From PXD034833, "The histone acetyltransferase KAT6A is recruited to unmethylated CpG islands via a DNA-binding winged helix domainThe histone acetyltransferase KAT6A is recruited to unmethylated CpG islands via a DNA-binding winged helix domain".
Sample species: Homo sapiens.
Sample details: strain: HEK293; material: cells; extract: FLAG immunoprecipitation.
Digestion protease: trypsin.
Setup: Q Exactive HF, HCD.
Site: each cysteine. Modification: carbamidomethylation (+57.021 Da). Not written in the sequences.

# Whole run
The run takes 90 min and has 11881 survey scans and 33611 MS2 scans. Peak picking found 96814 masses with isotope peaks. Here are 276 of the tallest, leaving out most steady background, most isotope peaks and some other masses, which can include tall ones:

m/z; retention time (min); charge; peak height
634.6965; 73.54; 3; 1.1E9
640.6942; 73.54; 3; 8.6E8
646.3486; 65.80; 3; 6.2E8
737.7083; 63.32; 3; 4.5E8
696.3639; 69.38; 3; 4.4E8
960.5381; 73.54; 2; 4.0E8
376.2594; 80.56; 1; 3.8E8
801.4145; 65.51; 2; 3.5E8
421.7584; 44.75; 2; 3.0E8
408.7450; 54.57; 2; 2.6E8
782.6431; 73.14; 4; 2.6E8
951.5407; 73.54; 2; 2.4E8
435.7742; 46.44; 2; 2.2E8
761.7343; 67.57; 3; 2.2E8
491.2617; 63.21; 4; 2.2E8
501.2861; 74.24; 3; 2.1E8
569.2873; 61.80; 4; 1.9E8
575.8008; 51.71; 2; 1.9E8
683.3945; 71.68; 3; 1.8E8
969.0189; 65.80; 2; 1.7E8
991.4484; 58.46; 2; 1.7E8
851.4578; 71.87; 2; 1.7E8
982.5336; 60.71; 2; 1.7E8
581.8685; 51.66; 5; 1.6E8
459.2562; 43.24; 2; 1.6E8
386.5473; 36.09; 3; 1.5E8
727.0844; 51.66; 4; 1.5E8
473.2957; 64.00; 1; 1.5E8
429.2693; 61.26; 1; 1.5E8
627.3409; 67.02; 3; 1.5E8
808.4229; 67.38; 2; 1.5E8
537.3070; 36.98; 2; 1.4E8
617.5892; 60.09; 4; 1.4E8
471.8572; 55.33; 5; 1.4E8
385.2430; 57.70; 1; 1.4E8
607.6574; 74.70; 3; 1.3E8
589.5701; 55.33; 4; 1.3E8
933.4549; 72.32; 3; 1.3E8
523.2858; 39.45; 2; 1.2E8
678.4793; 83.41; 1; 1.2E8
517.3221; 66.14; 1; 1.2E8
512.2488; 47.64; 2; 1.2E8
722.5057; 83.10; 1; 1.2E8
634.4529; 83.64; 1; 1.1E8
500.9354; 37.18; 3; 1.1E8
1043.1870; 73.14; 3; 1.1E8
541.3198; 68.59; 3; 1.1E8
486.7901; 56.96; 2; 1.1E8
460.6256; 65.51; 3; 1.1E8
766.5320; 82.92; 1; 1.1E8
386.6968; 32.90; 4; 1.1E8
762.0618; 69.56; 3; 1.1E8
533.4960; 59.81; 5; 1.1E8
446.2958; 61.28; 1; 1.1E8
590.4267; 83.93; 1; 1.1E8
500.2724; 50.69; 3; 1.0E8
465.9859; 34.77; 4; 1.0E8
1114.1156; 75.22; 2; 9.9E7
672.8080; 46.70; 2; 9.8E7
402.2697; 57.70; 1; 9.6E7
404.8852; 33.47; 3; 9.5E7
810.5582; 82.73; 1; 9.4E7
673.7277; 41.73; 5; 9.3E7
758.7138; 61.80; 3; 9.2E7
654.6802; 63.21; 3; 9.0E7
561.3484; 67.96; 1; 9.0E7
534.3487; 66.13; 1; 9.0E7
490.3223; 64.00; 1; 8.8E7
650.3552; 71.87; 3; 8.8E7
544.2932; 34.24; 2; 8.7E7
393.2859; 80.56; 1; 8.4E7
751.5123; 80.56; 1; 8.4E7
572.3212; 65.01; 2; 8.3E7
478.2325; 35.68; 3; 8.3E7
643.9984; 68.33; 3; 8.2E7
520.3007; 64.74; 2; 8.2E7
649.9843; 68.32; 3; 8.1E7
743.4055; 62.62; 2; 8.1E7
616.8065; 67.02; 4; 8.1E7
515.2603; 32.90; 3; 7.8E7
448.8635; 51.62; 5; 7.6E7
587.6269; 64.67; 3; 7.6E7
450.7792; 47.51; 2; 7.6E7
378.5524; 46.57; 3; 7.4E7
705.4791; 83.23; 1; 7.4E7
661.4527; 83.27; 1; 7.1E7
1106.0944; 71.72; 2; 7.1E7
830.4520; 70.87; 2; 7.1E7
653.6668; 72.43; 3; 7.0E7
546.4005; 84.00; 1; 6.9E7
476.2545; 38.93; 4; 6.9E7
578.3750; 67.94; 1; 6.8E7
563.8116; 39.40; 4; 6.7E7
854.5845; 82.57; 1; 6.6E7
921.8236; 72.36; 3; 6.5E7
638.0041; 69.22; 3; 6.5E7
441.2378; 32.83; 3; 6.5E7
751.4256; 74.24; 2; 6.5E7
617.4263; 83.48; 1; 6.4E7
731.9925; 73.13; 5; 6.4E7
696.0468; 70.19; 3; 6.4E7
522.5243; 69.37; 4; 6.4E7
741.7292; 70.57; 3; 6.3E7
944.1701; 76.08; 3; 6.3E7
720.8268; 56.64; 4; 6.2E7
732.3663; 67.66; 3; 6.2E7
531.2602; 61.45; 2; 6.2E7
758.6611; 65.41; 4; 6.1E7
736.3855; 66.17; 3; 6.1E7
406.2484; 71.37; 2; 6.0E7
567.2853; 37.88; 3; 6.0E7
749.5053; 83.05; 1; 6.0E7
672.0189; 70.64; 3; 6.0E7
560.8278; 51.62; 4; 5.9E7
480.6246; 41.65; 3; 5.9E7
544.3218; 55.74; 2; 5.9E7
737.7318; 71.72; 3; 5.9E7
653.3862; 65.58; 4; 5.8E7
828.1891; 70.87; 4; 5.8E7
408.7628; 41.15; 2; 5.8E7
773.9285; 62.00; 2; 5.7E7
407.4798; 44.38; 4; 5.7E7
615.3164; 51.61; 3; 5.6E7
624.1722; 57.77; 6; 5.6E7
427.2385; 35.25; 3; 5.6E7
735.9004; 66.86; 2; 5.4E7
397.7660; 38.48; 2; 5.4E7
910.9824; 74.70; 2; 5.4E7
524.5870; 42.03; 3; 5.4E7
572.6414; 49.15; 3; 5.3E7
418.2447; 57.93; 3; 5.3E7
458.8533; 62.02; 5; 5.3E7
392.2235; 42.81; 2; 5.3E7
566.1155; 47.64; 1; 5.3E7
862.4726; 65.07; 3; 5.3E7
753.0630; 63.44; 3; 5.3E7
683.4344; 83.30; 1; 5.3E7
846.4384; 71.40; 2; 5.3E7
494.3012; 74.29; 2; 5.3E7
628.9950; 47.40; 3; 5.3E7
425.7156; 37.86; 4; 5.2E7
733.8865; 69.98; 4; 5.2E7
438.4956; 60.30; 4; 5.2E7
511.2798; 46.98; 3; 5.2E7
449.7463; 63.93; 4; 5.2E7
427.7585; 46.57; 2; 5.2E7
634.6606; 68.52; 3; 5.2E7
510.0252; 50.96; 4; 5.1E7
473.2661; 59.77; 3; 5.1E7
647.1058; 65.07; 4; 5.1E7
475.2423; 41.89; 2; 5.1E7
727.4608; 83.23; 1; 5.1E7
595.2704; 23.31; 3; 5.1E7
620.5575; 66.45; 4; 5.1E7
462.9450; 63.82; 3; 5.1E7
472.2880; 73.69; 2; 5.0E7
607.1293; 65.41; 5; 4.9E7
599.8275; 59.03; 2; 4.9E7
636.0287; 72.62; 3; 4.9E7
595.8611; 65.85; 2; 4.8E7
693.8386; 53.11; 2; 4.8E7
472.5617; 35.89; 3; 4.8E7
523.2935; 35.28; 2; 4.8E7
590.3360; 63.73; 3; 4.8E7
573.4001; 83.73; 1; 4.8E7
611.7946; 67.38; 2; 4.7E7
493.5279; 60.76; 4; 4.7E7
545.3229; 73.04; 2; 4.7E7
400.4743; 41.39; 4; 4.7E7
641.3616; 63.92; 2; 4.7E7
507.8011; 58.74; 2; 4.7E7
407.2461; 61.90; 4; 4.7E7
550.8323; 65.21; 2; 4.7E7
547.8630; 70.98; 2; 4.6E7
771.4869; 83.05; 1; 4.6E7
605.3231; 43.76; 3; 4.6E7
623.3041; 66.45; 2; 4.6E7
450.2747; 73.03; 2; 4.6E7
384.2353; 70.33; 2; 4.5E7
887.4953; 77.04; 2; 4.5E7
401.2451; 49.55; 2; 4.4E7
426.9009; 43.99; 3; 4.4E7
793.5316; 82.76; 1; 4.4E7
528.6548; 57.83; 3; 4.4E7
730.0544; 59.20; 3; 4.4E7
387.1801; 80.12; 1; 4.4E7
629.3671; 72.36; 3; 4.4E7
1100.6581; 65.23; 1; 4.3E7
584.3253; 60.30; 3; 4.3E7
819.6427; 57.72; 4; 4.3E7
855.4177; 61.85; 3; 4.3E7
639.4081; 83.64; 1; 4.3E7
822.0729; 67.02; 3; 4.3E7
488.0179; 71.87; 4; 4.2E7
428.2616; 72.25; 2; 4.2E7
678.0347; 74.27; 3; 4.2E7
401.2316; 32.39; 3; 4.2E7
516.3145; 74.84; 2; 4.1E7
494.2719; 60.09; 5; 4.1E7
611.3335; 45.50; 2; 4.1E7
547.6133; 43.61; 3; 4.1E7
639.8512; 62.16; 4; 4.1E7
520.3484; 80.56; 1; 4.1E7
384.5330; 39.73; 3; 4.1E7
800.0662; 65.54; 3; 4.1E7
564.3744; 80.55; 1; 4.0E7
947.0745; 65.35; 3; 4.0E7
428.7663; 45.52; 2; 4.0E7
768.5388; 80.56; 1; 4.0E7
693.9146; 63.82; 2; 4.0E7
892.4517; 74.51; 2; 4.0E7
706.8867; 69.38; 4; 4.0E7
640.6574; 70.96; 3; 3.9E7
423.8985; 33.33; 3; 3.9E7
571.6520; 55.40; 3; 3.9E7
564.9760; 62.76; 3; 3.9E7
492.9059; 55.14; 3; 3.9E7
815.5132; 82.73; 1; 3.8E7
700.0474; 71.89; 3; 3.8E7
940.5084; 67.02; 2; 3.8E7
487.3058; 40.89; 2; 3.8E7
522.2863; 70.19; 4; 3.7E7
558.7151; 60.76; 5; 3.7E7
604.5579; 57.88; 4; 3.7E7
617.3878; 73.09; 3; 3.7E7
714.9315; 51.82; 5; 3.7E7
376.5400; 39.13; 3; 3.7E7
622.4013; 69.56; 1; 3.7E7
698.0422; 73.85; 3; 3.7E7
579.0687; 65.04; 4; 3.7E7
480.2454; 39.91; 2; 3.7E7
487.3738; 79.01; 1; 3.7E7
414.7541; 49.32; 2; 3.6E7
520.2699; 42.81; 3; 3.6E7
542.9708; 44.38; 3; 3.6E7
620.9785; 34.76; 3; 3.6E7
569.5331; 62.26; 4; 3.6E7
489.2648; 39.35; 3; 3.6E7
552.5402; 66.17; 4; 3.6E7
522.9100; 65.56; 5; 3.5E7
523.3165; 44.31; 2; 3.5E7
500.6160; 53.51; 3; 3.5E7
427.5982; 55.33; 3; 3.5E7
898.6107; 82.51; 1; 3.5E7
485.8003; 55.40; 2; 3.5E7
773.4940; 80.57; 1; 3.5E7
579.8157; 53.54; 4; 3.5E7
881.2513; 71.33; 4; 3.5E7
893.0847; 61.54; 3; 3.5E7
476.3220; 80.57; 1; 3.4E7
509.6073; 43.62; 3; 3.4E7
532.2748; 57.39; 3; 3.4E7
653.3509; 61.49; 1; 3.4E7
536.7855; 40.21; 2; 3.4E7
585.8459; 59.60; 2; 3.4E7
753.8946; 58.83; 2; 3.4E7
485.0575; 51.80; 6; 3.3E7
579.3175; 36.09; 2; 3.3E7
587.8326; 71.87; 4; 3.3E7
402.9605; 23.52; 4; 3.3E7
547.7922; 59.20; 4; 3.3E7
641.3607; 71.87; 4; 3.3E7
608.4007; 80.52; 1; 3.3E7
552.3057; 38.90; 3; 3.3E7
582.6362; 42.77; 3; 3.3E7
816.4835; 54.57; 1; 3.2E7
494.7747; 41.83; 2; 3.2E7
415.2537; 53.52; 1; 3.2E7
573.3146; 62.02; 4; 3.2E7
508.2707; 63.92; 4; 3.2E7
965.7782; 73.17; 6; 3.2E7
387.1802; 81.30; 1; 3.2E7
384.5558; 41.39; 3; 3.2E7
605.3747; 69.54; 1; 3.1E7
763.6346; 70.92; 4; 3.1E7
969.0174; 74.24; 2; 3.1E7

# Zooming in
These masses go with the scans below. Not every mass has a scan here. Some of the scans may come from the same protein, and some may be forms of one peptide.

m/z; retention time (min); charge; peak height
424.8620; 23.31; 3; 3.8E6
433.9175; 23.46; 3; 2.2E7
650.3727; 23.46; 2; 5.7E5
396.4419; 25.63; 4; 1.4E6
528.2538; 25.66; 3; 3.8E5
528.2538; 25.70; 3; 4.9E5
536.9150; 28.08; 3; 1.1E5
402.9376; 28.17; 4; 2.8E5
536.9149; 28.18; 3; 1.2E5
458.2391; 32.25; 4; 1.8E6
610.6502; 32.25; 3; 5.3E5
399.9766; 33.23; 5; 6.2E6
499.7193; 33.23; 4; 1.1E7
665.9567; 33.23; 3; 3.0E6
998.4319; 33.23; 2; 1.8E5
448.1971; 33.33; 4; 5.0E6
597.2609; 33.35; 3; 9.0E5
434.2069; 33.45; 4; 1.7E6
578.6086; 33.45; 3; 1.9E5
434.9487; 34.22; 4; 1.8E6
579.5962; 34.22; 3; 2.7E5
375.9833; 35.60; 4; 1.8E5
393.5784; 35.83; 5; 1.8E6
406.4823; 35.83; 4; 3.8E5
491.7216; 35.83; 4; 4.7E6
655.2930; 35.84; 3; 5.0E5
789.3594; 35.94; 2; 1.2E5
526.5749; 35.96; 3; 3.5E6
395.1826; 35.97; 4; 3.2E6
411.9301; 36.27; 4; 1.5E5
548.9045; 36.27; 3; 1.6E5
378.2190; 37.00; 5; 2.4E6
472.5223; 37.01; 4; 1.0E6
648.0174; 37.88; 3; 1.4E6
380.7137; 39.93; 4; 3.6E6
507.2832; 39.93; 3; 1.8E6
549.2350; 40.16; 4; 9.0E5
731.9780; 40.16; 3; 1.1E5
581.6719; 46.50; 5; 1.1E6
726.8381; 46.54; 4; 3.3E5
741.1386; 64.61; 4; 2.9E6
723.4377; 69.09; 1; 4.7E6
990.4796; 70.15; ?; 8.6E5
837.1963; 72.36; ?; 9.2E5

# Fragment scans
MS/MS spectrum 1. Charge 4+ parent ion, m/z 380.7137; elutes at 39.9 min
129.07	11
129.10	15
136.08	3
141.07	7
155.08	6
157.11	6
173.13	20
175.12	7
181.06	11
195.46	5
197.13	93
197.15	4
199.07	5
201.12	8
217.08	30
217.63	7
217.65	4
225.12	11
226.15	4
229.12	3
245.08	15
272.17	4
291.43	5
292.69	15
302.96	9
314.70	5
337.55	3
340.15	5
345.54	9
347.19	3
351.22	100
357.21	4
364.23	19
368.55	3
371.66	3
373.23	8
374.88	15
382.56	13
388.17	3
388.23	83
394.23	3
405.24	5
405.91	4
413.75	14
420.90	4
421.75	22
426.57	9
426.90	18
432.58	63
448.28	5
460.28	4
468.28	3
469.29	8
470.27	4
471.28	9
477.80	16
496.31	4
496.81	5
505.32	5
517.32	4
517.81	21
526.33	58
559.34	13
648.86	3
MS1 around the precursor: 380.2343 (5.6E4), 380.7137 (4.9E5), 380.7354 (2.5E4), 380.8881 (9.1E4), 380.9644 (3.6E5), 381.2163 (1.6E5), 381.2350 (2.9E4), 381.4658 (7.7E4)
Peak assignments: y1 +R = 175.12; y2 +P = 272.17; y4++ +RR = 292.69; y4+++ = 195.46; y5++ +E = 357.21; y6++ +L = 413.75; y7++ +K = 477.80; y8++ +P = 526.33; y8+++ = 351.22; y9+++ +E = 394.23; y10+++ +D = 432.58; y11+++ +L = 470.27; b2 +[Gln->pyro-Glu]-QL = 225.12; b3 +D = 340.15; y1-H2O = 157.11; y6-NH3++ = 405.24; y7-NH3++ = 469.29; y8-H2O++ = 517.32; y8-NH3++ = 517.81; a2 = 197.13; int. LD-CO = 201.12; int. DE-CO = 217.08; int. PK = 226.15; int. LD = 229.12; int. DE = 245.08; int. EPKL = 468.28
First choice: [Gln->pyro-Glu]-QLDEPKLERRPR [firm]

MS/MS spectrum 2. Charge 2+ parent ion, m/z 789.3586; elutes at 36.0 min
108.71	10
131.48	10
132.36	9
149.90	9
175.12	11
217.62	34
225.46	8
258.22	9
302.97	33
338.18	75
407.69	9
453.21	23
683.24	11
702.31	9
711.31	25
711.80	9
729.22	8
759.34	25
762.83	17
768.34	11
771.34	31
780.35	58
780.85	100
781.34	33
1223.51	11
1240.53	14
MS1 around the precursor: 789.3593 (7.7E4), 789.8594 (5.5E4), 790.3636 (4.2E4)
Peak assignments: y1 +R = 175.12; y2 +Y = 338.18; y3 +D = 453.21; b11 = 1240.53; b12++ +Y = 702.31; b11-NH3 = 1223.51; parent-H2O++ = 780.35; parent-NH3++ = 780.85
First choice: AFGSGYRRDDDYR [good]

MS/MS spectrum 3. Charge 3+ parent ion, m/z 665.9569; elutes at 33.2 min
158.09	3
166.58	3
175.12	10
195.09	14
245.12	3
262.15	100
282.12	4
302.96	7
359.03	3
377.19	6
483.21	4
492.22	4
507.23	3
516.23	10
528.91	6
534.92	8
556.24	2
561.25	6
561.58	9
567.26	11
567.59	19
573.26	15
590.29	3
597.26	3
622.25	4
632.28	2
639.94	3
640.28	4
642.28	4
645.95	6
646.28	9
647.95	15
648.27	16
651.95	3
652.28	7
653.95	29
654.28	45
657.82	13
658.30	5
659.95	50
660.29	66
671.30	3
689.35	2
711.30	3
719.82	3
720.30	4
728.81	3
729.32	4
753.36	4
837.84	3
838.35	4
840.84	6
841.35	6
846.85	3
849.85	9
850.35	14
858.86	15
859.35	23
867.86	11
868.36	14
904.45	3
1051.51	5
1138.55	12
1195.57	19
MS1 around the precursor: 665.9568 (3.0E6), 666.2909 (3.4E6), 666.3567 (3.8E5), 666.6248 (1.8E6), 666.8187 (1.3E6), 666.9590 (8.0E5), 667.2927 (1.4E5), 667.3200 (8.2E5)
Peak assignments: y1 +R = 175.12; y2 +S = 262.15; y5 +GYD = 597.26; y6 +R = 753.36; y6++ = 377.19; y8++ +YD = 516.23; y13+++ = 534.92; y14+++ +D = 573.26; b8++ = 483.21; b10++ +YD = 622.25; b12++ +RG = 728.81; b14++ +YD = 867.86; y1-NH3 = 158.09; y2-NH3 = 245.12; y8-H2O++ = 507.23; b12-NH3++ = 720.30; b14-H2O++ = 858.86; b14-NH3++ = 859.35; parent-H2O+++ = 659.95; parent-NH3+++ = 660.29; int. YDRG = 492.22; b12++ isotope = 729.32; b14++ isotope = 868.36
First choice: YDDRGSRDYDRGYDSR [good]
Likely interfering peptide: HGSFNTVQASER (2+, m/z 666.82): b2 = 195.09; b3 = 282.12; y5 = 590.29; y6 = 689.35; y8 = 904.45; y10 = 1138.55; y11 = 1195.57

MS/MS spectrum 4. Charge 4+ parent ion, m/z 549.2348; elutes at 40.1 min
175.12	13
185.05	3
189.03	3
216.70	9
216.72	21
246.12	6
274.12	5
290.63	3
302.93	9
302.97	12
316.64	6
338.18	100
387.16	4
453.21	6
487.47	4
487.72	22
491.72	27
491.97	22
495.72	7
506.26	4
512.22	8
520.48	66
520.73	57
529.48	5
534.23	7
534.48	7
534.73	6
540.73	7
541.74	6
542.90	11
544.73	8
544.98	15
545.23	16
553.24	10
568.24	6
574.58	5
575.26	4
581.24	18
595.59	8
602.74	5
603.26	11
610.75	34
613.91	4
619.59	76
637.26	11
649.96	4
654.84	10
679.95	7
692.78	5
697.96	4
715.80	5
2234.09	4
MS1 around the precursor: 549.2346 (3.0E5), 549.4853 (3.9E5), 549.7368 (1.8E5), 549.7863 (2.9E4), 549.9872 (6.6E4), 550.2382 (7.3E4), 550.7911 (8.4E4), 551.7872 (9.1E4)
Peak assignments: y1 +R = 175.12; y2 +Y = 338.18; y3 +D = 453.21; y4 +D = 568.24; y7++ +YSR = 487.72; y8++ +D = 545.23; y9++ +D = 602.74; y12+++ +SSR = 512.22; y14+++ +SW = 603.26; y15++++ +R = 491.72; y16++++ +D = 520.48; b3 +DDR = 387.16; b8++ = 495.72; b9++ +D = 553.24; b10++ +D = 610.75; b13+++ +YSR = 542.90; b14+++ +D = 581.24; b15+++ +D = 619.59; y11-NH3++ = 715.80; parent-H2O++++ = 544.73; parent-NH3++++ = 544.98; int. SW-CO = 246.12; int. SW = 274.12; y15++++ isotope = 491.97; y16++++ isotope = 520.73
First choice: DDRSWSSRDDYSRDDYR [firm]

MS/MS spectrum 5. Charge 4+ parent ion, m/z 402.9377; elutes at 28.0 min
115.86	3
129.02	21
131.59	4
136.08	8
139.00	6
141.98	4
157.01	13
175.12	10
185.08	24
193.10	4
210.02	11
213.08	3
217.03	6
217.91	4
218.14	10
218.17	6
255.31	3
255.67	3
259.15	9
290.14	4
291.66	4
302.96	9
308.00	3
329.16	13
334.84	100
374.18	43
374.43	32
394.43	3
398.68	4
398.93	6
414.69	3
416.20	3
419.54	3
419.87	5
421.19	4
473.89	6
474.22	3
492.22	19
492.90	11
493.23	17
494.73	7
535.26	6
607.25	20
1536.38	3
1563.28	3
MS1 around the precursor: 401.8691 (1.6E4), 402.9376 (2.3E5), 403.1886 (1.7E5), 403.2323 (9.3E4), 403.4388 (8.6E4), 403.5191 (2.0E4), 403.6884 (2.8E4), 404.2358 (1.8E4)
Peak assignments: y1 +R = 175.12; y2 +D = 290.14; y3 +M = 421.19; y8+++ = 334.84; y12++++ = 374.18; b4 = 492.22; b5 +D = 607.25; y6-NH3++ = 416.20; y8-NH3++ = 493.23; parent-NH3++++ = 398.68; int. RDG = 329.16; immonium Y = 136.08; y12++++ isotope = 374.43; parent-NH3++++ isotope = 398.93
First choice: DGYRDGPRRDMDR [good]

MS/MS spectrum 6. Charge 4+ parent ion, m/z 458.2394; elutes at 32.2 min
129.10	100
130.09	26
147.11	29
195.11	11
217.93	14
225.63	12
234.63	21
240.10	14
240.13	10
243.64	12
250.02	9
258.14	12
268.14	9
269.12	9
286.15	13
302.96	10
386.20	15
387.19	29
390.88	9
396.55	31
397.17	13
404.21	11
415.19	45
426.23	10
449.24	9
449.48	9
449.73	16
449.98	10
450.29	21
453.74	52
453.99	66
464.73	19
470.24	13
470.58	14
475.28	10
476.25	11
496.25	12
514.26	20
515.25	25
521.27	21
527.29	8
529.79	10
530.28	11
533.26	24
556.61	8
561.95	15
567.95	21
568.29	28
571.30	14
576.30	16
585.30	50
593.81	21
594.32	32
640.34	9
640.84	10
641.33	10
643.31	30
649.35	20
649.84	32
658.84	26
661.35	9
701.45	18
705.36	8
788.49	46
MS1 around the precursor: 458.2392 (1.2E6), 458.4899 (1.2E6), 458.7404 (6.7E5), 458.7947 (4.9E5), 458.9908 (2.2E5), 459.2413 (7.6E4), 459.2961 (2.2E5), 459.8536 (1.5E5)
Peak assignments: y1 +K = 147.11; y3 +QE = 404.21; y4 +E = 533.26; y5 +K = 661.35; y9++ = 594.32; y9+++ = 396.55; y10++ +E = 658.84; b2 +ER = 286.15; b3 +E = 415.19; b4 +V = 514.26; b5 +E = 643.31; b7++ +ER = 464.73; b8++ +L = 521.27; b9++ +Q = 585.30; b10++ +K = 649.35; b11+++ +E = 476.25; b13+++ +QE = 561.95; y1-H2O = 129.10; y1-NH3 = 130.09; y2-H2O = 258.14; y3-H2O = 386.20; y4-H2O = 515.25; y10-H2O++ = 649.84; b2-H2O = 268.14; b2-NH3 = 269.12; b4-H2O = 496.25; b9-H2O++ = 576.30; b10-H2O++ = 640.34; b10-NH3++ = 640.84; b11-NH3++ = 705.36; parent-H2O++++ = 453.74; parent-NH3++++ = 453.99; int. ERLQ = 527.29
First choice: EREVEERLQKEQEK [firm]

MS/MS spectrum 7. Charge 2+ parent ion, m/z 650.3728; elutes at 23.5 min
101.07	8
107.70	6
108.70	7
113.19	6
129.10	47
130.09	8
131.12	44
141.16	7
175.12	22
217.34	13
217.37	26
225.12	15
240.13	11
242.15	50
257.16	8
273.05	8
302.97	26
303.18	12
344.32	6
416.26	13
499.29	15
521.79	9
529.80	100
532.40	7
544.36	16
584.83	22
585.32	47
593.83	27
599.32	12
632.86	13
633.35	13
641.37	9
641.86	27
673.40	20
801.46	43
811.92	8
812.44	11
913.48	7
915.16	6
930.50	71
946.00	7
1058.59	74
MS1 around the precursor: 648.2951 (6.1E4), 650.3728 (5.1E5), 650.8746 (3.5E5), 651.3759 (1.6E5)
Peak assignments: y1 +R = 175.12; y2 +Q = 303.18; y3 +L = 416.26; y4 +K = 544.36; y5 +E = 673.40; y6 +Q = 801.46; y7 +E = 930.50; y8 +K = 1058.59; y8++ = 529.80; y9++ +Q = 593.83; b2 +LQ = 242.15; b4 +KE = 499.29; y7-NH3 = 913.48; y9-H2O++ = 584.83; y9-NH3++ = 585.32; b2-NH3 = 225.12; parent-H2O++ = 641.37; parent-NH3++ = 641.86; int. QK = 257.16; immonium Q = 101.07
First choice: LQKEQEKLQR [firm]

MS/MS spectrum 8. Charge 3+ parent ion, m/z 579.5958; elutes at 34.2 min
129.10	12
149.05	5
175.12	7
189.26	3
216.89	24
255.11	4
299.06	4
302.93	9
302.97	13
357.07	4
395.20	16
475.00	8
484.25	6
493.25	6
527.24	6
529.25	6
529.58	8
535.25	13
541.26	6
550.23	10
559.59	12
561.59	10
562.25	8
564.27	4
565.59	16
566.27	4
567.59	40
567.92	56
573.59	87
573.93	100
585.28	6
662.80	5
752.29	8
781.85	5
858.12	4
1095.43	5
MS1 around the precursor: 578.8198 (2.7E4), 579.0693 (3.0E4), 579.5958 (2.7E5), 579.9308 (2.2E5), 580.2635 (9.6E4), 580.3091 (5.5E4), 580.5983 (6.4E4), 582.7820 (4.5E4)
Peak assignments: y1 +R = 175.12; y3 +GY = 395.20; y7++ = 493.25; y12+++ = 541.26; b4 = 550.23; b6 +SD = 752.29; b12++ = 781.85; y7-H2O++ = 484.25; y9-H2O++ = 585.28; b2-NH3 = 255.11; b10-H2O++ = 662.80; parent-H2O+++ = 573.59; parent-NH3+++ = 573.93
First choice: DRYDSDRYRDGYR [good]

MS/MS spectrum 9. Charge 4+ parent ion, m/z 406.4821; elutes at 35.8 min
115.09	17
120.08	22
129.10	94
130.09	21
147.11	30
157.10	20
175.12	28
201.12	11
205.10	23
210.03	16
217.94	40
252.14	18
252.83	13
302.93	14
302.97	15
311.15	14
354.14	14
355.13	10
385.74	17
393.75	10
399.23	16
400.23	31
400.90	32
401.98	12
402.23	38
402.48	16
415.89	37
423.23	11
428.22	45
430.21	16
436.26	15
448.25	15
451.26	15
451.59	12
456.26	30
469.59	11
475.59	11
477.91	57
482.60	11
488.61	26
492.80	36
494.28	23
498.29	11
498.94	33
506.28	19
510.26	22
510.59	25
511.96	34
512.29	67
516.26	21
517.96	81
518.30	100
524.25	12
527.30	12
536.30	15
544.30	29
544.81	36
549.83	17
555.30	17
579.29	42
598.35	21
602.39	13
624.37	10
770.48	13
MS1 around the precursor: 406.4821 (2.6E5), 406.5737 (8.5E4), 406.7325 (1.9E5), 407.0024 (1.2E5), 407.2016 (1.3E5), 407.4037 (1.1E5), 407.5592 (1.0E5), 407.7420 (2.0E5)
Peak assignments: y1 +K = 147.11; y6+++ = 252.83; y7++ +D = 436.26; y8++ +I = 492.80; y9++ +N = 549.83; y10++ +P = 598.35; y10+++ = 399.23; y12+++ +RE = 494.28; y13+++ +A = 517.96; b4 = 428.22; y1-H2O = 129.10; y1-NH3 = 130.09; b6-H2O++ = 311.15; a2 = 115.09; a4 = 400.23; parent-H2O++++ = 401.98; parent-NH3++++ = 402.23; parent-NH3++++ isotope = 402.48; y13+++ isotope = 518.30
First choice: AAREPNIDRSRLPK [firm]

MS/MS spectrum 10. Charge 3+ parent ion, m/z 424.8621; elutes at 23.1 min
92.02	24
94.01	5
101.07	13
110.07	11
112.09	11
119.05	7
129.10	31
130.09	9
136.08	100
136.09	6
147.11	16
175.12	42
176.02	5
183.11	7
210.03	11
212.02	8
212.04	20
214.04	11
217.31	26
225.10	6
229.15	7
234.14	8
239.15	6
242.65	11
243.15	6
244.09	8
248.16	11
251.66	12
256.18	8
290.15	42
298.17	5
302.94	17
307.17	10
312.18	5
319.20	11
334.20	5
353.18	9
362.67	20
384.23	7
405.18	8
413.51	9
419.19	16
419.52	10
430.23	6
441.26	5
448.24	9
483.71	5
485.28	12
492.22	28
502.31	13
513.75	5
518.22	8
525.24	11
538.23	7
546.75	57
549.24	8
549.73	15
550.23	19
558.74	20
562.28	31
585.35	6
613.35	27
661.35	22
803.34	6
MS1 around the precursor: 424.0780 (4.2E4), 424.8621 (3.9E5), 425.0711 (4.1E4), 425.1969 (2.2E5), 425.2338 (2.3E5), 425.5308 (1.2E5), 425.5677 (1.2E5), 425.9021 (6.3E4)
Peak assignments: y1 +R = 175.12; y2 +D = 290.15; y5++ +RYD = 362.67; b5 = 549.24; b6++ +R = 353.18; b8++ +YD = 492.22; b9++ +D = 549.73; y4-H2O = 550.23; y9-NH3++ = 546.75; parent-NH3+++ = 419.19; immonium R-NH3 = 112.09; immonium Y = 136.08
First choice: YGGRDRYDDR [firm]
Likely interfering peptide: VRQTQVNEATK (3+, m/z 425.23): y1 = 147.11; y2 = 248.16; b2 = 256.18; y3 = 319.20; b3 = 384.23; b4 = 485.28; y5 = 562.28; b5 = 613.35; y6 = 661.35

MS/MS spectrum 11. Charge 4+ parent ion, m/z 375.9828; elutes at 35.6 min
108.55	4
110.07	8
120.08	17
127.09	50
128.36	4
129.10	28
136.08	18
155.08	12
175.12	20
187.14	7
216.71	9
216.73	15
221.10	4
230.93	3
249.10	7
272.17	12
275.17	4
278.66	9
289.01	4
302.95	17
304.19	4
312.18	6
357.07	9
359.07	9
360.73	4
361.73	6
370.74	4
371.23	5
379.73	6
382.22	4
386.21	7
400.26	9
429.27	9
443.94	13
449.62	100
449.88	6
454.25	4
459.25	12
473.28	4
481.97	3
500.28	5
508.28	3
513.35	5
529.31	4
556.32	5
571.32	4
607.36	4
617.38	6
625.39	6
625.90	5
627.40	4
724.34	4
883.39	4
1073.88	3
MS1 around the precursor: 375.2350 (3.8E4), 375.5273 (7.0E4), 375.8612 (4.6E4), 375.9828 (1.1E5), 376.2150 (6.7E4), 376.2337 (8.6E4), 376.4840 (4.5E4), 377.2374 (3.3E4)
Peak assignments: y1 +R = 175.12; y2 +P = 272.17; y3 +K = 400.26; y4 +L = 513.35; y5 +N = 627.40; y6++ +L = 370.74; y10++ = 625.39; y11+++ +P = 449.62; y12+++ +P = 481.97; y12++++ = 361.73; b2 +GP = 155.08; a2 = 127.09
First choice: GPPQRPKLNLKPR [firm]

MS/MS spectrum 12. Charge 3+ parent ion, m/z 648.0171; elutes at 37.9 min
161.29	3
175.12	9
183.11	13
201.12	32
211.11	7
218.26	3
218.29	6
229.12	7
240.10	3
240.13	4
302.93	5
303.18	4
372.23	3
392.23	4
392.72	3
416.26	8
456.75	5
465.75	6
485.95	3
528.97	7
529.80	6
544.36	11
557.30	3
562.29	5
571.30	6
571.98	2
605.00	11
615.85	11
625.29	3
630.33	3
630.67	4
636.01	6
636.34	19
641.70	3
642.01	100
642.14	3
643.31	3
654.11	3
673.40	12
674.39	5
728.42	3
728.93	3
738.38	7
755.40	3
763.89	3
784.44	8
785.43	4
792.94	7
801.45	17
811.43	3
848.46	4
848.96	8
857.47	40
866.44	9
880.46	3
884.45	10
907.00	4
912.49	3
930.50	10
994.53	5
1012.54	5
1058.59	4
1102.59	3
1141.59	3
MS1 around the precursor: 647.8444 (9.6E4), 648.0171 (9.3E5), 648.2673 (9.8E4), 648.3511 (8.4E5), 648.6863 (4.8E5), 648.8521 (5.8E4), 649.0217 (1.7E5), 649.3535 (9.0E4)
Against scan 7, the neutral mass is about 642.30 Da heavier. The peaks in common include that scan's y2, y3, y4, y5, y6, y7, y8 and y8++. Shifted by that mass: scan 7's b2 to 884.45 (b7 here), b4 to 1141.59 (b9 here).
Peak assignments: y1 +R = 175.12; y2 +Q = 303.18; y3 +L = 416.26; y4 +K = 544.36; y5 +E = 673.40; y6 +Q = 801.45; y7 +E = 930.50; y7++ = 465.75; y8 +K = 1058.59; y8++ = 529.80; y11++ +RLQ = 728.42; y12++ +E = 792.94; y12+++ = 528.97; y13++ +E = 857.47; y13+++ = 571.98; y14++ +V = 907.00; y14+++ = 605.00; b2 +EV = 229.12; b5 +EER = 643.31; b7 +LQ = 884.45; b8 +K = 1012.54; b9 +E = 1141.59; b9++ = 571.30; b12++ +QEK = 763.89; y6-NH3 = 784.44; y6-H2O++ = 392.23; y6-NH3++ = 392.72; y7-H2O = 912.49; y7-H2O++ = 456.75; y13-H2O++ = 848.46; y13-NH3++ = 848.96; b2-H2O = 211.11; b5-H2O = 625.29; b6-H2O = 738.38; b7-H2O = 866.44; b8-H2O = 994.53; b9-H2O++ = 562.29; b13-H2O++ = 811.43; a2 = 201.12; parent-H2O+++ = 642.01; y11++ isotope = 728.93
First choice: EVEERLQKEQEKLQR [firm]

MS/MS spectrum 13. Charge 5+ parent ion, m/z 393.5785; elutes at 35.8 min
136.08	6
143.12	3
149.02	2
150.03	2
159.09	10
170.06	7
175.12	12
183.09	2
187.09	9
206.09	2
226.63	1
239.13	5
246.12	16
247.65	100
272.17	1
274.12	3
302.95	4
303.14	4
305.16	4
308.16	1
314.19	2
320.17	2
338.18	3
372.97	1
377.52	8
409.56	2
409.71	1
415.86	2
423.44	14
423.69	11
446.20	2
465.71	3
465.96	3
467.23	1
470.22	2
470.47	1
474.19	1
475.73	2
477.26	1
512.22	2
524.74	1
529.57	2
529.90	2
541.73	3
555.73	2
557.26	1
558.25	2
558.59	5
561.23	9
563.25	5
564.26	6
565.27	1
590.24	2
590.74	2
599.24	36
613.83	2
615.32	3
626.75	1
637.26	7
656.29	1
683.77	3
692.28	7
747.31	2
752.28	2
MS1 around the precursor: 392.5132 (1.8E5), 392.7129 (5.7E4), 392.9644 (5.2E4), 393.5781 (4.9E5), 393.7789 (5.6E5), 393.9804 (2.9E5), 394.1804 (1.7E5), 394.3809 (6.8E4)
Peak assignments: y1 +R = 175.12; y3++ +YR = 247.65; y4++ +D = 305.16; y8+++ = 377.52; y9+++ +D = 415.86; y13+++ = 564.26; b2 +SW = 274.12; y2-NH3 = 314.19; y3-NH3 = 477.26; y3-NH3++ = 239.13; y7-NH3++ = 475.73; y8-NH3++ = 557.26; a2 = 246.12; int. YR = 320.17; int. SSRD = 446.20; int. SRDD = 474.19; immonium Y = 136.08; immonium W = 159.09
First choice: SWSSRDDYSRDDYRR [good]

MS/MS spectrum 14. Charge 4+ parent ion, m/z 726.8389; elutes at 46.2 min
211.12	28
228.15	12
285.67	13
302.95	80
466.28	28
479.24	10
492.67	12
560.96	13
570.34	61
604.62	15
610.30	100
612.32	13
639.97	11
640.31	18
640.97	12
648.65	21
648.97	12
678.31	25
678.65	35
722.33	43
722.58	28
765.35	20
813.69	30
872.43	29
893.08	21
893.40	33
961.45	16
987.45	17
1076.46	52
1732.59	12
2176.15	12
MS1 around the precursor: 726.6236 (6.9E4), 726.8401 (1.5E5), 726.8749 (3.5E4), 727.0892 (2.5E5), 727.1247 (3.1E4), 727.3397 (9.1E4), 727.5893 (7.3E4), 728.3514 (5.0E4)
Peak assignments: y3 +KYR = 466.28; y7 = 872.43; y8 +D = 987.45; y15+++ = 610.30; y16+++ +D = 648.65; y23+++ = 893.08; b2 +AR = 228.15; b6 = 612.32; b9 +SFD = 961.45; b10 +D = 1076.46; b17+++ = 639.97; b18+++ +D = 678.31; b22+++ = 813.69; b2-NH3 = 211.12; b16-NH3++ = 893.40; parent-H2O++++ = 722.33; parent-NH3++++ = 722.58; b17+++ isotope = 640.31; b18+++ isotope = 678.65
First choice: ARPATDSFDDYPPRRGDDSFGDKYR [good]

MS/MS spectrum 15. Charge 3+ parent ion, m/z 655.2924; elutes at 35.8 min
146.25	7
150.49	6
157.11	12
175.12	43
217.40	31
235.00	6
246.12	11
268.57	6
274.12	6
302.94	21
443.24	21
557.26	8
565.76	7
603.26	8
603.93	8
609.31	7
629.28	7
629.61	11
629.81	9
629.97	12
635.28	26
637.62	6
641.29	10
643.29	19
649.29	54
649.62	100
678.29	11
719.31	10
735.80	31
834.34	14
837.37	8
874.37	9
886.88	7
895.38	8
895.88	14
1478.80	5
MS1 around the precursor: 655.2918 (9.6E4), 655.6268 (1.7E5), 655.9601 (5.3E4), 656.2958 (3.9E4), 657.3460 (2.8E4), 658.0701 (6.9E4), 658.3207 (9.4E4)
Peak assignments: y1 +R = 175.12; y4 +DYR = 609.31; y8++ = 565.76; b2 +SW = 274.12; b6 = 719.31; b7 +D = 834.34; b11++ = 678.29; b12++ +D = 735.80; b14++ +YR = 895.38; y1-H2O = 157.11; y8-NH3++ = 557.26; y13-NH3++ = 837.37; b14-NH3++ = 886.88; a2 = 246.12; parent-H2O+++ = 649.29; parent-NH3+++ = 649.62; b14++ isotope = 895.88
First choice: SWSSRDDYSRDDYRR [good]

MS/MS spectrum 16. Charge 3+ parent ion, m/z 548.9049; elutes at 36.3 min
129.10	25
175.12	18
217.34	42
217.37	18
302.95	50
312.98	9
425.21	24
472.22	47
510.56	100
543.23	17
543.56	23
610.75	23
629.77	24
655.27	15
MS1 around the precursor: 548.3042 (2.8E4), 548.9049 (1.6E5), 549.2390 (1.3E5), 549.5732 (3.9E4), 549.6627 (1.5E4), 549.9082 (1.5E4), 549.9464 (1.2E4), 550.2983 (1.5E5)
Peak assignments: y1 +R = 175.12; y3 +YS = 425.21; y5 +DD = 655.27; y10++ = 629.77; y11+++ +R = 472.22; y12+++ +D = 510.56; b10++ = 610.75; parent-NH3+++ = 543.23; parent-NH3+++ isotope = 543.56
First choice: DDRSWSSRDDYSR [good]

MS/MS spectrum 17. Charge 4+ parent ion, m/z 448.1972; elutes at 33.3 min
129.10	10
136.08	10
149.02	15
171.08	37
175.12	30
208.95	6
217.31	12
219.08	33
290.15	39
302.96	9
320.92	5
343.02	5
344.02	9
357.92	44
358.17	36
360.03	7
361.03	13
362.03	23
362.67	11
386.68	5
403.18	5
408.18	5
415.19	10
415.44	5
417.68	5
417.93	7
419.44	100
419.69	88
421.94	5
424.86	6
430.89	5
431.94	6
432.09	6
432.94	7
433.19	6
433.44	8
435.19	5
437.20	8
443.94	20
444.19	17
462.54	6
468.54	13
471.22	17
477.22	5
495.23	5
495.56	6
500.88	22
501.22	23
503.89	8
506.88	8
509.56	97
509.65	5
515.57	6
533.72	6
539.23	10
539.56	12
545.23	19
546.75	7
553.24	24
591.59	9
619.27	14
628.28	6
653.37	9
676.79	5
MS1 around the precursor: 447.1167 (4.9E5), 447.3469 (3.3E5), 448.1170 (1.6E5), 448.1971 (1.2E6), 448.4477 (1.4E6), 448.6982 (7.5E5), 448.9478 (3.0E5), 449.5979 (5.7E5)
Compared with scan 10, the neutral mass is about 517.20 Da heavier. Shared peaks include that scan's y1, y2 and y5++.
Peak assignments: y1 +R = 175.12; y2 +D = 290.15; y5++ +RYD = 362.67; y10+++ = 424.86; y11++++ +R = 357.92; y12++++ +D = 386.68; y13++++ +M = 419.44; b9++ = 533.72; b10+++ +R = 408.18; b11+++ +Y = 462.54; b12+++ +D = 500.88; b13+++ +D = 539.23; y9-NH3++ = 546.75; y10-NH3++ = 628.28; a2 = 219.08; parent-NH3++++ = 443.94; immonium Y = 136.08; y11++++ isotope = 358.17; y13++++ isotope = 419.69; parent-NH3++++ isotope = 444.19; b12+++ isotope = 501.22; b13+++ isotope = 539.56
First choice: DMDRYGGRDRYDDR [good]

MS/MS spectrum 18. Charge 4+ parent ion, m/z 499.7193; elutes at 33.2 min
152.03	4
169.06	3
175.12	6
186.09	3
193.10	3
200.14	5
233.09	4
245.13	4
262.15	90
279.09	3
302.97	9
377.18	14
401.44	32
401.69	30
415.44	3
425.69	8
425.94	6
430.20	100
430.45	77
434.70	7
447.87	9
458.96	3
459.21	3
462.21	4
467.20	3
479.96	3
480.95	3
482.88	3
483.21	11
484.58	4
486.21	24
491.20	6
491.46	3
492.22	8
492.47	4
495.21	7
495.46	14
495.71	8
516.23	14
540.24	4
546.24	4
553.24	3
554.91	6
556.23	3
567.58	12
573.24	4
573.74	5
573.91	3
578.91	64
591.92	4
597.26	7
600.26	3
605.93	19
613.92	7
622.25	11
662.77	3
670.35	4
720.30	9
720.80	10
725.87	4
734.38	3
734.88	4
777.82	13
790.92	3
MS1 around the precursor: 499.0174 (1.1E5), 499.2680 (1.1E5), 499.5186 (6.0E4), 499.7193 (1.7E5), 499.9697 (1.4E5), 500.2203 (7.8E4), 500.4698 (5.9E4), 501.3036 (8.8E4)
Same neutral mass as scan 3, at another charge and at about the same time. Recurring here: scan 3's b8++, b10++, y1, y2, y5 and y8++.
Peak assignments: y1 +R = 175.12; y2 +S = 262.15; y3 +D = 377.18; y4 +Y = 540.24; y5 +G = 597.26; y7++ +DR = 434.70; y8++ +Y = 516.23; y9++ +D = 573.74; y12+++ +GSR = 482.88; y13++++ +R = 401.44; y14++++ +D = 430.20; y15++++ +D = 458.96; b2 +YD = 279.09; b7++ = 425.69; b8++ +D = 483.21; b10++ +YD = 622.25; b11+++ +R = 467.20; b12+++ +G = 486.21; b14+++ +YD = 578.91; y2-NH3 = 245.13; b9-NH3++ = 556.23; b12-NH3++ = 720.30; parent-H2O++++ = 495.21; parent-NH3++++ = 495.46; int. YDRG = 492.22; y13++++ isotope = 401.69; y14++++ isotope = 430.45; y15++++ isotope = 459.21; parent-NH3++++ isotope = 495.71; b12-NH3++ isotope = 720.80
First choice: YDDRGSRDYDRGYDSR [firm]

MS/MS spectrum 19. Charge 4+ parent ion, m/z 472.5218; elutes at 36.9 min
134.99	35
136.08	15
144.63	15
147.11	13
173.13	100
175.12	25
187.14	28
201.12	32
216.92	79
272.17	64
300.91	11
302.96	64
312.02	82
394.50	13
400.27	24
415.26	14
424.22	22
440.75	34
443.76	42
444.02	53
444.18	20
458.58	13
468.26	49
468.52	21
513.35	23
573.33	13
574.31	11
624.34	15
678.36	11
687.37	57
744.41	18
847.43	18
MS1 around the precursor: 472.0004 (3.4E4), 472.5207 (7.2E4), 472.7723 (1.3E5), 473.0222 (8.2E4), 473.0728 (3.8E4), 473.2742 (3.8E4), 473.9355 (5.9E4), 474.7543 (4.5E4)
Relative to scan 11, the neutral mass is about 386.16 Da heavier. Shared peaks include that scan's y1, y2, y3 and y4.
Peak assignments: y1 +R = 175.12; y2 +P = 272.17; y3 +K = 400.27; y4 +L = 513.35; y15++++ = 443.76; b4 = 444.18; b10++ = 574.31; b13++ +LNL = 744.41; parent-NH3++++ = 468.26; y15++++ isotope = 444.02; parent-NH3++++ isotope = 468.52
First choice: DDRGPPQRPKLNLKPR [good]

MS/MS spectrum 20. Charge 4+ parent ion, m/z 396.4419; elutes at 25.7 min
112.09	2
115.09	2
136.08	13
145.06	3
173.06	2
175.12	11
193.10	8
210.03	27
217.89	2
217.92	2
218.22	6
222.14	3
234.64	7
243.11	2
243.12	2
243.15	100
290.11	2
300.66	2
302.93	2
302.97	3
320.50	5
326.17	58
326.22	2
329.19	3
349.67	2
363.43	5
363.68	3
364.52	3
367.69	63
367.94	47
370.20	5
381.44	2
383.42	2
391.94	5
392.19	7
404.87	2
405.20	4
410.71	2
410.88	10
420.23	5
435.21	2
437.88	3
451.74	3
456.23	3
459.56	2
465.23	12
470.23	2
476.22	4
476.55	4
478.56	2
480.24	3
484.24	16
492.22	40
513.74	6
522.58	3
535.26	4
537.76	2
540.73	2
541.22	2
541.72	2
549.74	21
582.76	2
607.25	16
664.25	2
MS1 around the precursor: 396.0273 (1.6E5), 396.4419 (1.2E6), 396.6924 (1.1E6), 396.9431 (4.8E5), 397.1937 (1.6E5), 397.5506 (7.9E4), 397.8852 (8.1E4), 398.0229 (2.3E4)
Peak assignments: y1 +R = 175.12; y4++ +GPR = 243.15; y5++ +D = 300.66; y8+++ +GYR = 326.17; y9+++ +D = 364.52; y12++++ +GYR = 367.69; b2 +DG = 173.06; b4 +YR = 492.22; b5 +D = 607.25; b9++ = 549.74; y4-NH3++ = 234.64; y6-NH3++ = 370.20; y7-NH3++ = 451.74; y8-NH3++ = 480.24; y9-NH3++ = 537.76; b9-H2O++ = 540.73; b9-NH3++ = 541.22; a2 = 145.06; parent-H2O++++ = 391.94; parent-NH3++++ = 392.19; immonium R-NH3 = 112.09; immonium Y = 136.08; y12++++ isotope = 367.94; b9-NH3++ isotope = 541.72
First choice: DGYRDGYRDGPRR [firm]

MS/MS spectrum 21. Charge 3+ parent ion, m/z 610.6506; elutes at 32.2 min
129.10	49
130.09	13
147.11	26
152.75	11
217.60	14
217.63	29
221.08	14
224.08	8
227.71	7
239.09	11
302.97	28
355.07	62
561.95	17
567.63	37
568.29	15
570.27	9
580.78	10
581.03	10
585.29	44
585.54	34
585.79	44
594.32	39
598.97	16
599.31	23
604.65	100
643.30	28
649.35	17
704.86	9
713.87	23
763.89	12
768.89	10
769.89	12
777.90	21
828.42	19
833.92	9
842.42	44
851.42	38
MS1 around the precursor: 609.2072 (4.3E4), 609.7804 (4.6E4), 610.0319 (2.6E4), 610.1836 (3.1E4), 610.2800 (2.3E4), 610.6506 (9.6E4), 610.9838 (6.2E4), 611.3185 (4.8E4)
Same neutral mass as scan 6, at another charge and at about the same time. Recurring here: scan 6's b5, b9++, b10++, y1 and y9++.
Peak assignments: y1 +K = 147.11; y9++ = 594.32; y13+++ = 567.63; b5 = 643.30; b9++ = 585.29; b10++ +K = 649.35; b11++ +E = 713.87; b12++ +Q = 777.90; b13++ +E = 842.42; y1-H2O = 129.10; y1-NH3 = 130.09; y12-H2O++ = 763.89; b11-H2O++ = 704.86; b12-H2O++ = 768.89; b13-NH3++ = 833.92; parent-H2O+++ = 604.65; b9++ isotope = 585.79
First choice: EREVEERLQKEQEK [good]

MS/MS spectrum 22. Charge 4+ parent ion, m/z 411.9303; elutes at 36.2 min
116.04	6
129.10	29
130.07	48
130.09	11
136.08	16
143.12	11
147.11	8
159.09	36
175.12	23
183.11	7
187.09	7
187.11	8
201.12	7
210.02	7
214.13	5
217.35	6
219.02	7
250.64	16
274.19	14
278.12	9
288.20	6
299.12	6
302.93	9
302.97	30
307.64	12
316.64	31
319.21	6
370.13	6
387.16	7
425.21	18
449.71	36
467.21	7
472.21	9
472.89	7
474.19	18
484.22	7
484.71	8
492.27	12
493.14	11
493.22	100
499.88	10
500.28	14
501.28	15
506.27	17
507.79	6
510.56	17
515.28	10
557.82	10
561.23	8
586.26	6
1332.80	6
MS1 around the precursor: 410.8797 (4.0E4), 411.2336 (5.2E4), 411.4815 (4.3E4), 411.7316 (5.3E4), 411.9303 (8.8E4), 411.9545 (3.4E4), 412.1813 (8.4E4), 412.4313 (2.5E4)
The same neutral mass as scan 16, in a different charge state and at about the same time. The peaks in common include scan 16's y1, y3 and y12+++.
Peak assignments: y1 +R = 175.12; y3 +YS = 425.21; y7++ = 449.71; y8++ +S = 493.22; y9++ +W = 586.26; y12+++ +DRS = 510.56; b3 +DDR = 387.16; b4 +S = 474.19; y8-NH3++ = 484.71; b3-NH3 = 370.13; immonium Y = 136.08; immonium W = 159.09
First choice: DDRSWSSRDDYSR [firm]

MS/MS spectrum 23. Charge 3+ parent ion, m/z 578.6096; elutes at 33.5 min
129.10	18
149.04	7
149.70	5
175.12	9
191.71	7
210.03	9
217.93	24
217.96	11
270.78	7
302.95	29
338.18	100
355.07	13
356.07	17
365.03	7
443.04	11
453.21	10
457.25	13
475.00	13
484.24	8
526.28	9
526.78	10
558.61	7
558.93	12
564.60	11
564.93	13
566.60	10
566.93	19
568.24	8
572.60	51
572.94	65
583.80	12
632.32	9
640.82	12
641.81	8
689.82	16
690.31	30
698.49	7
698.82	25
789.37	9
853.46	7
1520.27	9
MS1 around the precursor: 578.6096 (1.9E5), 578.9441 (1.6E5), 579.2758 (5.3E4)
Compared with scan 2, this peptide measures about 156.10 Da heavier. Recurring here: scan 2's y1, y2 and y3.
Peak assignments: y1 +R = 175.12; y2 +Y = 338.18; y3 +D = 453.21; y4 +D = 568.24; y13++ = 789.37; b9++ = 526.28; b10++ +D = 583.80; b12++ +DD = 698.82; b12-H2O++ = 689.82; b12-NH3++ = 690.31; parent-H2O+++ = 572.60; parent-NH3+++ = 572.94; b9++ isotope = 526.78
First choice: RAFGSGYRRDDDYR [good]

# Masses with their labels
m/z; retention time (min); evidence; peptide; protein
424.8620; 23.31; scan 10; YGGRDRYDDR; EIF4B
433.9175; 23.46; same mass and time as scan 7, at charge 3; LQKEQEKLQR; EIF4B
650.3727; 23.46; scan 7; LQKEQEKLQR; EIF4B
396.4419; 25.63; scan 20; DGYRDGYRDGPRR; EIF4B
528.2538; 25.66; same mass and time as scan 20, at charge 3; DGYRDGYRDGPRR; EIF4B
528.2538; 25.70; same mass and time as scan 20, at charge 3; DGYRDGYRDGPRR; EIF4B
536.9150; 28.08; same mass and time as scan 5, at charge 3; DGYRDGPRRDMDR; EIF4B
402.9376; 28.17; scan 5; DGYRDGPRRDMDR; EIF4B
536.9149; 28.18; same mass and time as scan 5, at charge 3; DGYRDGPRRDMDR; EIF4B
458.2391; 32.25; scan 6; EREVEERLQKEQEK; EIF4B
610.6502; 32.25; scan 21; EREVEERLQKEQEK; EIF4B
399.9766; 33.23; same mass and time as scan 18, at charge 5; YDDRGSRDYDRGYDSR; EIF4B
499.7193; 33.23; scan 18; YDDRGSRDYDRGYDSR; EIF4B
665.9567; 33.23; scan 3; YDDRGSRDYDRGYDSR; EIF4B
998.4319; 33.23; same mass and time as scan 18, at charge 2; YDDRGSRDYDRGYDSR; EIF4B
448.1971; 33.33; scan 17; DMDRYGGRDRYDDR; EIF4B
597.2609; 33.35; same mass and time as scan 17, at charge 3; DMDRYGGRDRYDDR; EIF4B
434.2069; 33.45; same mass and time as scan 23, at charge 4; RAFGSGYRRDDDYR; EIF4B
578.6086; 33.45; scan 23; RAFGSGYRRDDDYR; EIF4B
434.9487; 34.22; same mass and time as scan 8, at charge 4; DRYDSDRYRDGYR; EIF4B
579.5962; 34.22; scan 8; DRYDSDRYRDGYR; EIF4B
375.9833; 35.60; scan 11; GPPQRPKLNLKPR; EIF4B
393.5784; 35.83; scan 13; SWSSRDDYSRDDYRR; EIF4B
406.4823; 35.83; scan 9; AAREPNIDRSRLPK; EIF4B
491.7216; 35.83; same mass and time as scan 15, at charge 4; SWSSRDDYSRDDYRR; EIF4B
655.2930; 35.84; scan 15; SWSSRDDYSRDDYRR; EIF4B
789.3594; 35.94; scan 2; AFGSGYRRDDDYR; EIF4B
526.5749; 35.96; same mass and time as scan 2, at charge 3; AFGSGYRRDDDYR; EIF4B
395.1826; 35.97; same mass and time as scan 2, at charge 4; AFGSGYRRDDDYR; EIF4B
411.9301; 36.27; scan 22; DDRSWSSRDDYSR; EIF4B
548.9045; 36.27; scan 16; DDRSWSSRDDYSR; EIF4B
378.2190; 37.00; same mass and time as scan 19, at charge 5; DDRGPPQRPKLNLKPR; EIF4B
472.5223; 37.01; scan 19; DDRGPPQRPKLNLKPR; EIF4B
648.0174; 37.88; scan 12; EVEERLQKEQEKLQR; EIF4B
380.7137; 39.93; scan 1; [Gln->pyro-Glu]-QLDEPKLERRPR; EIF4B
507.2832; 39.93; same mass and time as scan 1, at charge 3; [Gln->pyro-Glu]-QLDEPKLERRPR; EIF4B
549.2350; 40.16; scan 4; DDRSWSSRDDYSRDDYR; EIF4B
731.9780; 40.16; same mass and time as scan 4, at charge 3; DDRSWSSRDDYSRDDYR; EIF4B
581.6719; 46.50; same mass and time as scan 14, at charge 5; ARPATDSFDDYPPRRGDDSFGDKYR; EIF4B
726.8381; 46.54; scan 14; ARPATDSFDDYPPRRGDDSFGDKYR; EIF4B
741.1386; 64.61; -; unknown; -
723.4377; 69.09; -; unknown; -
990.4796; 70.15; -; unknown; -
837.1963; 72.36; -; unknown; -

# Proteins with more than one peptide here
- Scans 1, 2, 3, 4, 5, 6, 7, 8, 9, 10, 11, 12, 13, 14, 15, 16, 17, 18, 19, 20, 21, 22 and 23: 19 peptides of Eukaryotic translation initiation factor 4B (EIF4B, P23588). These scans cover residues 79-92, 201-273, 279-292, 306-339 and 373-401 of its 611 residues.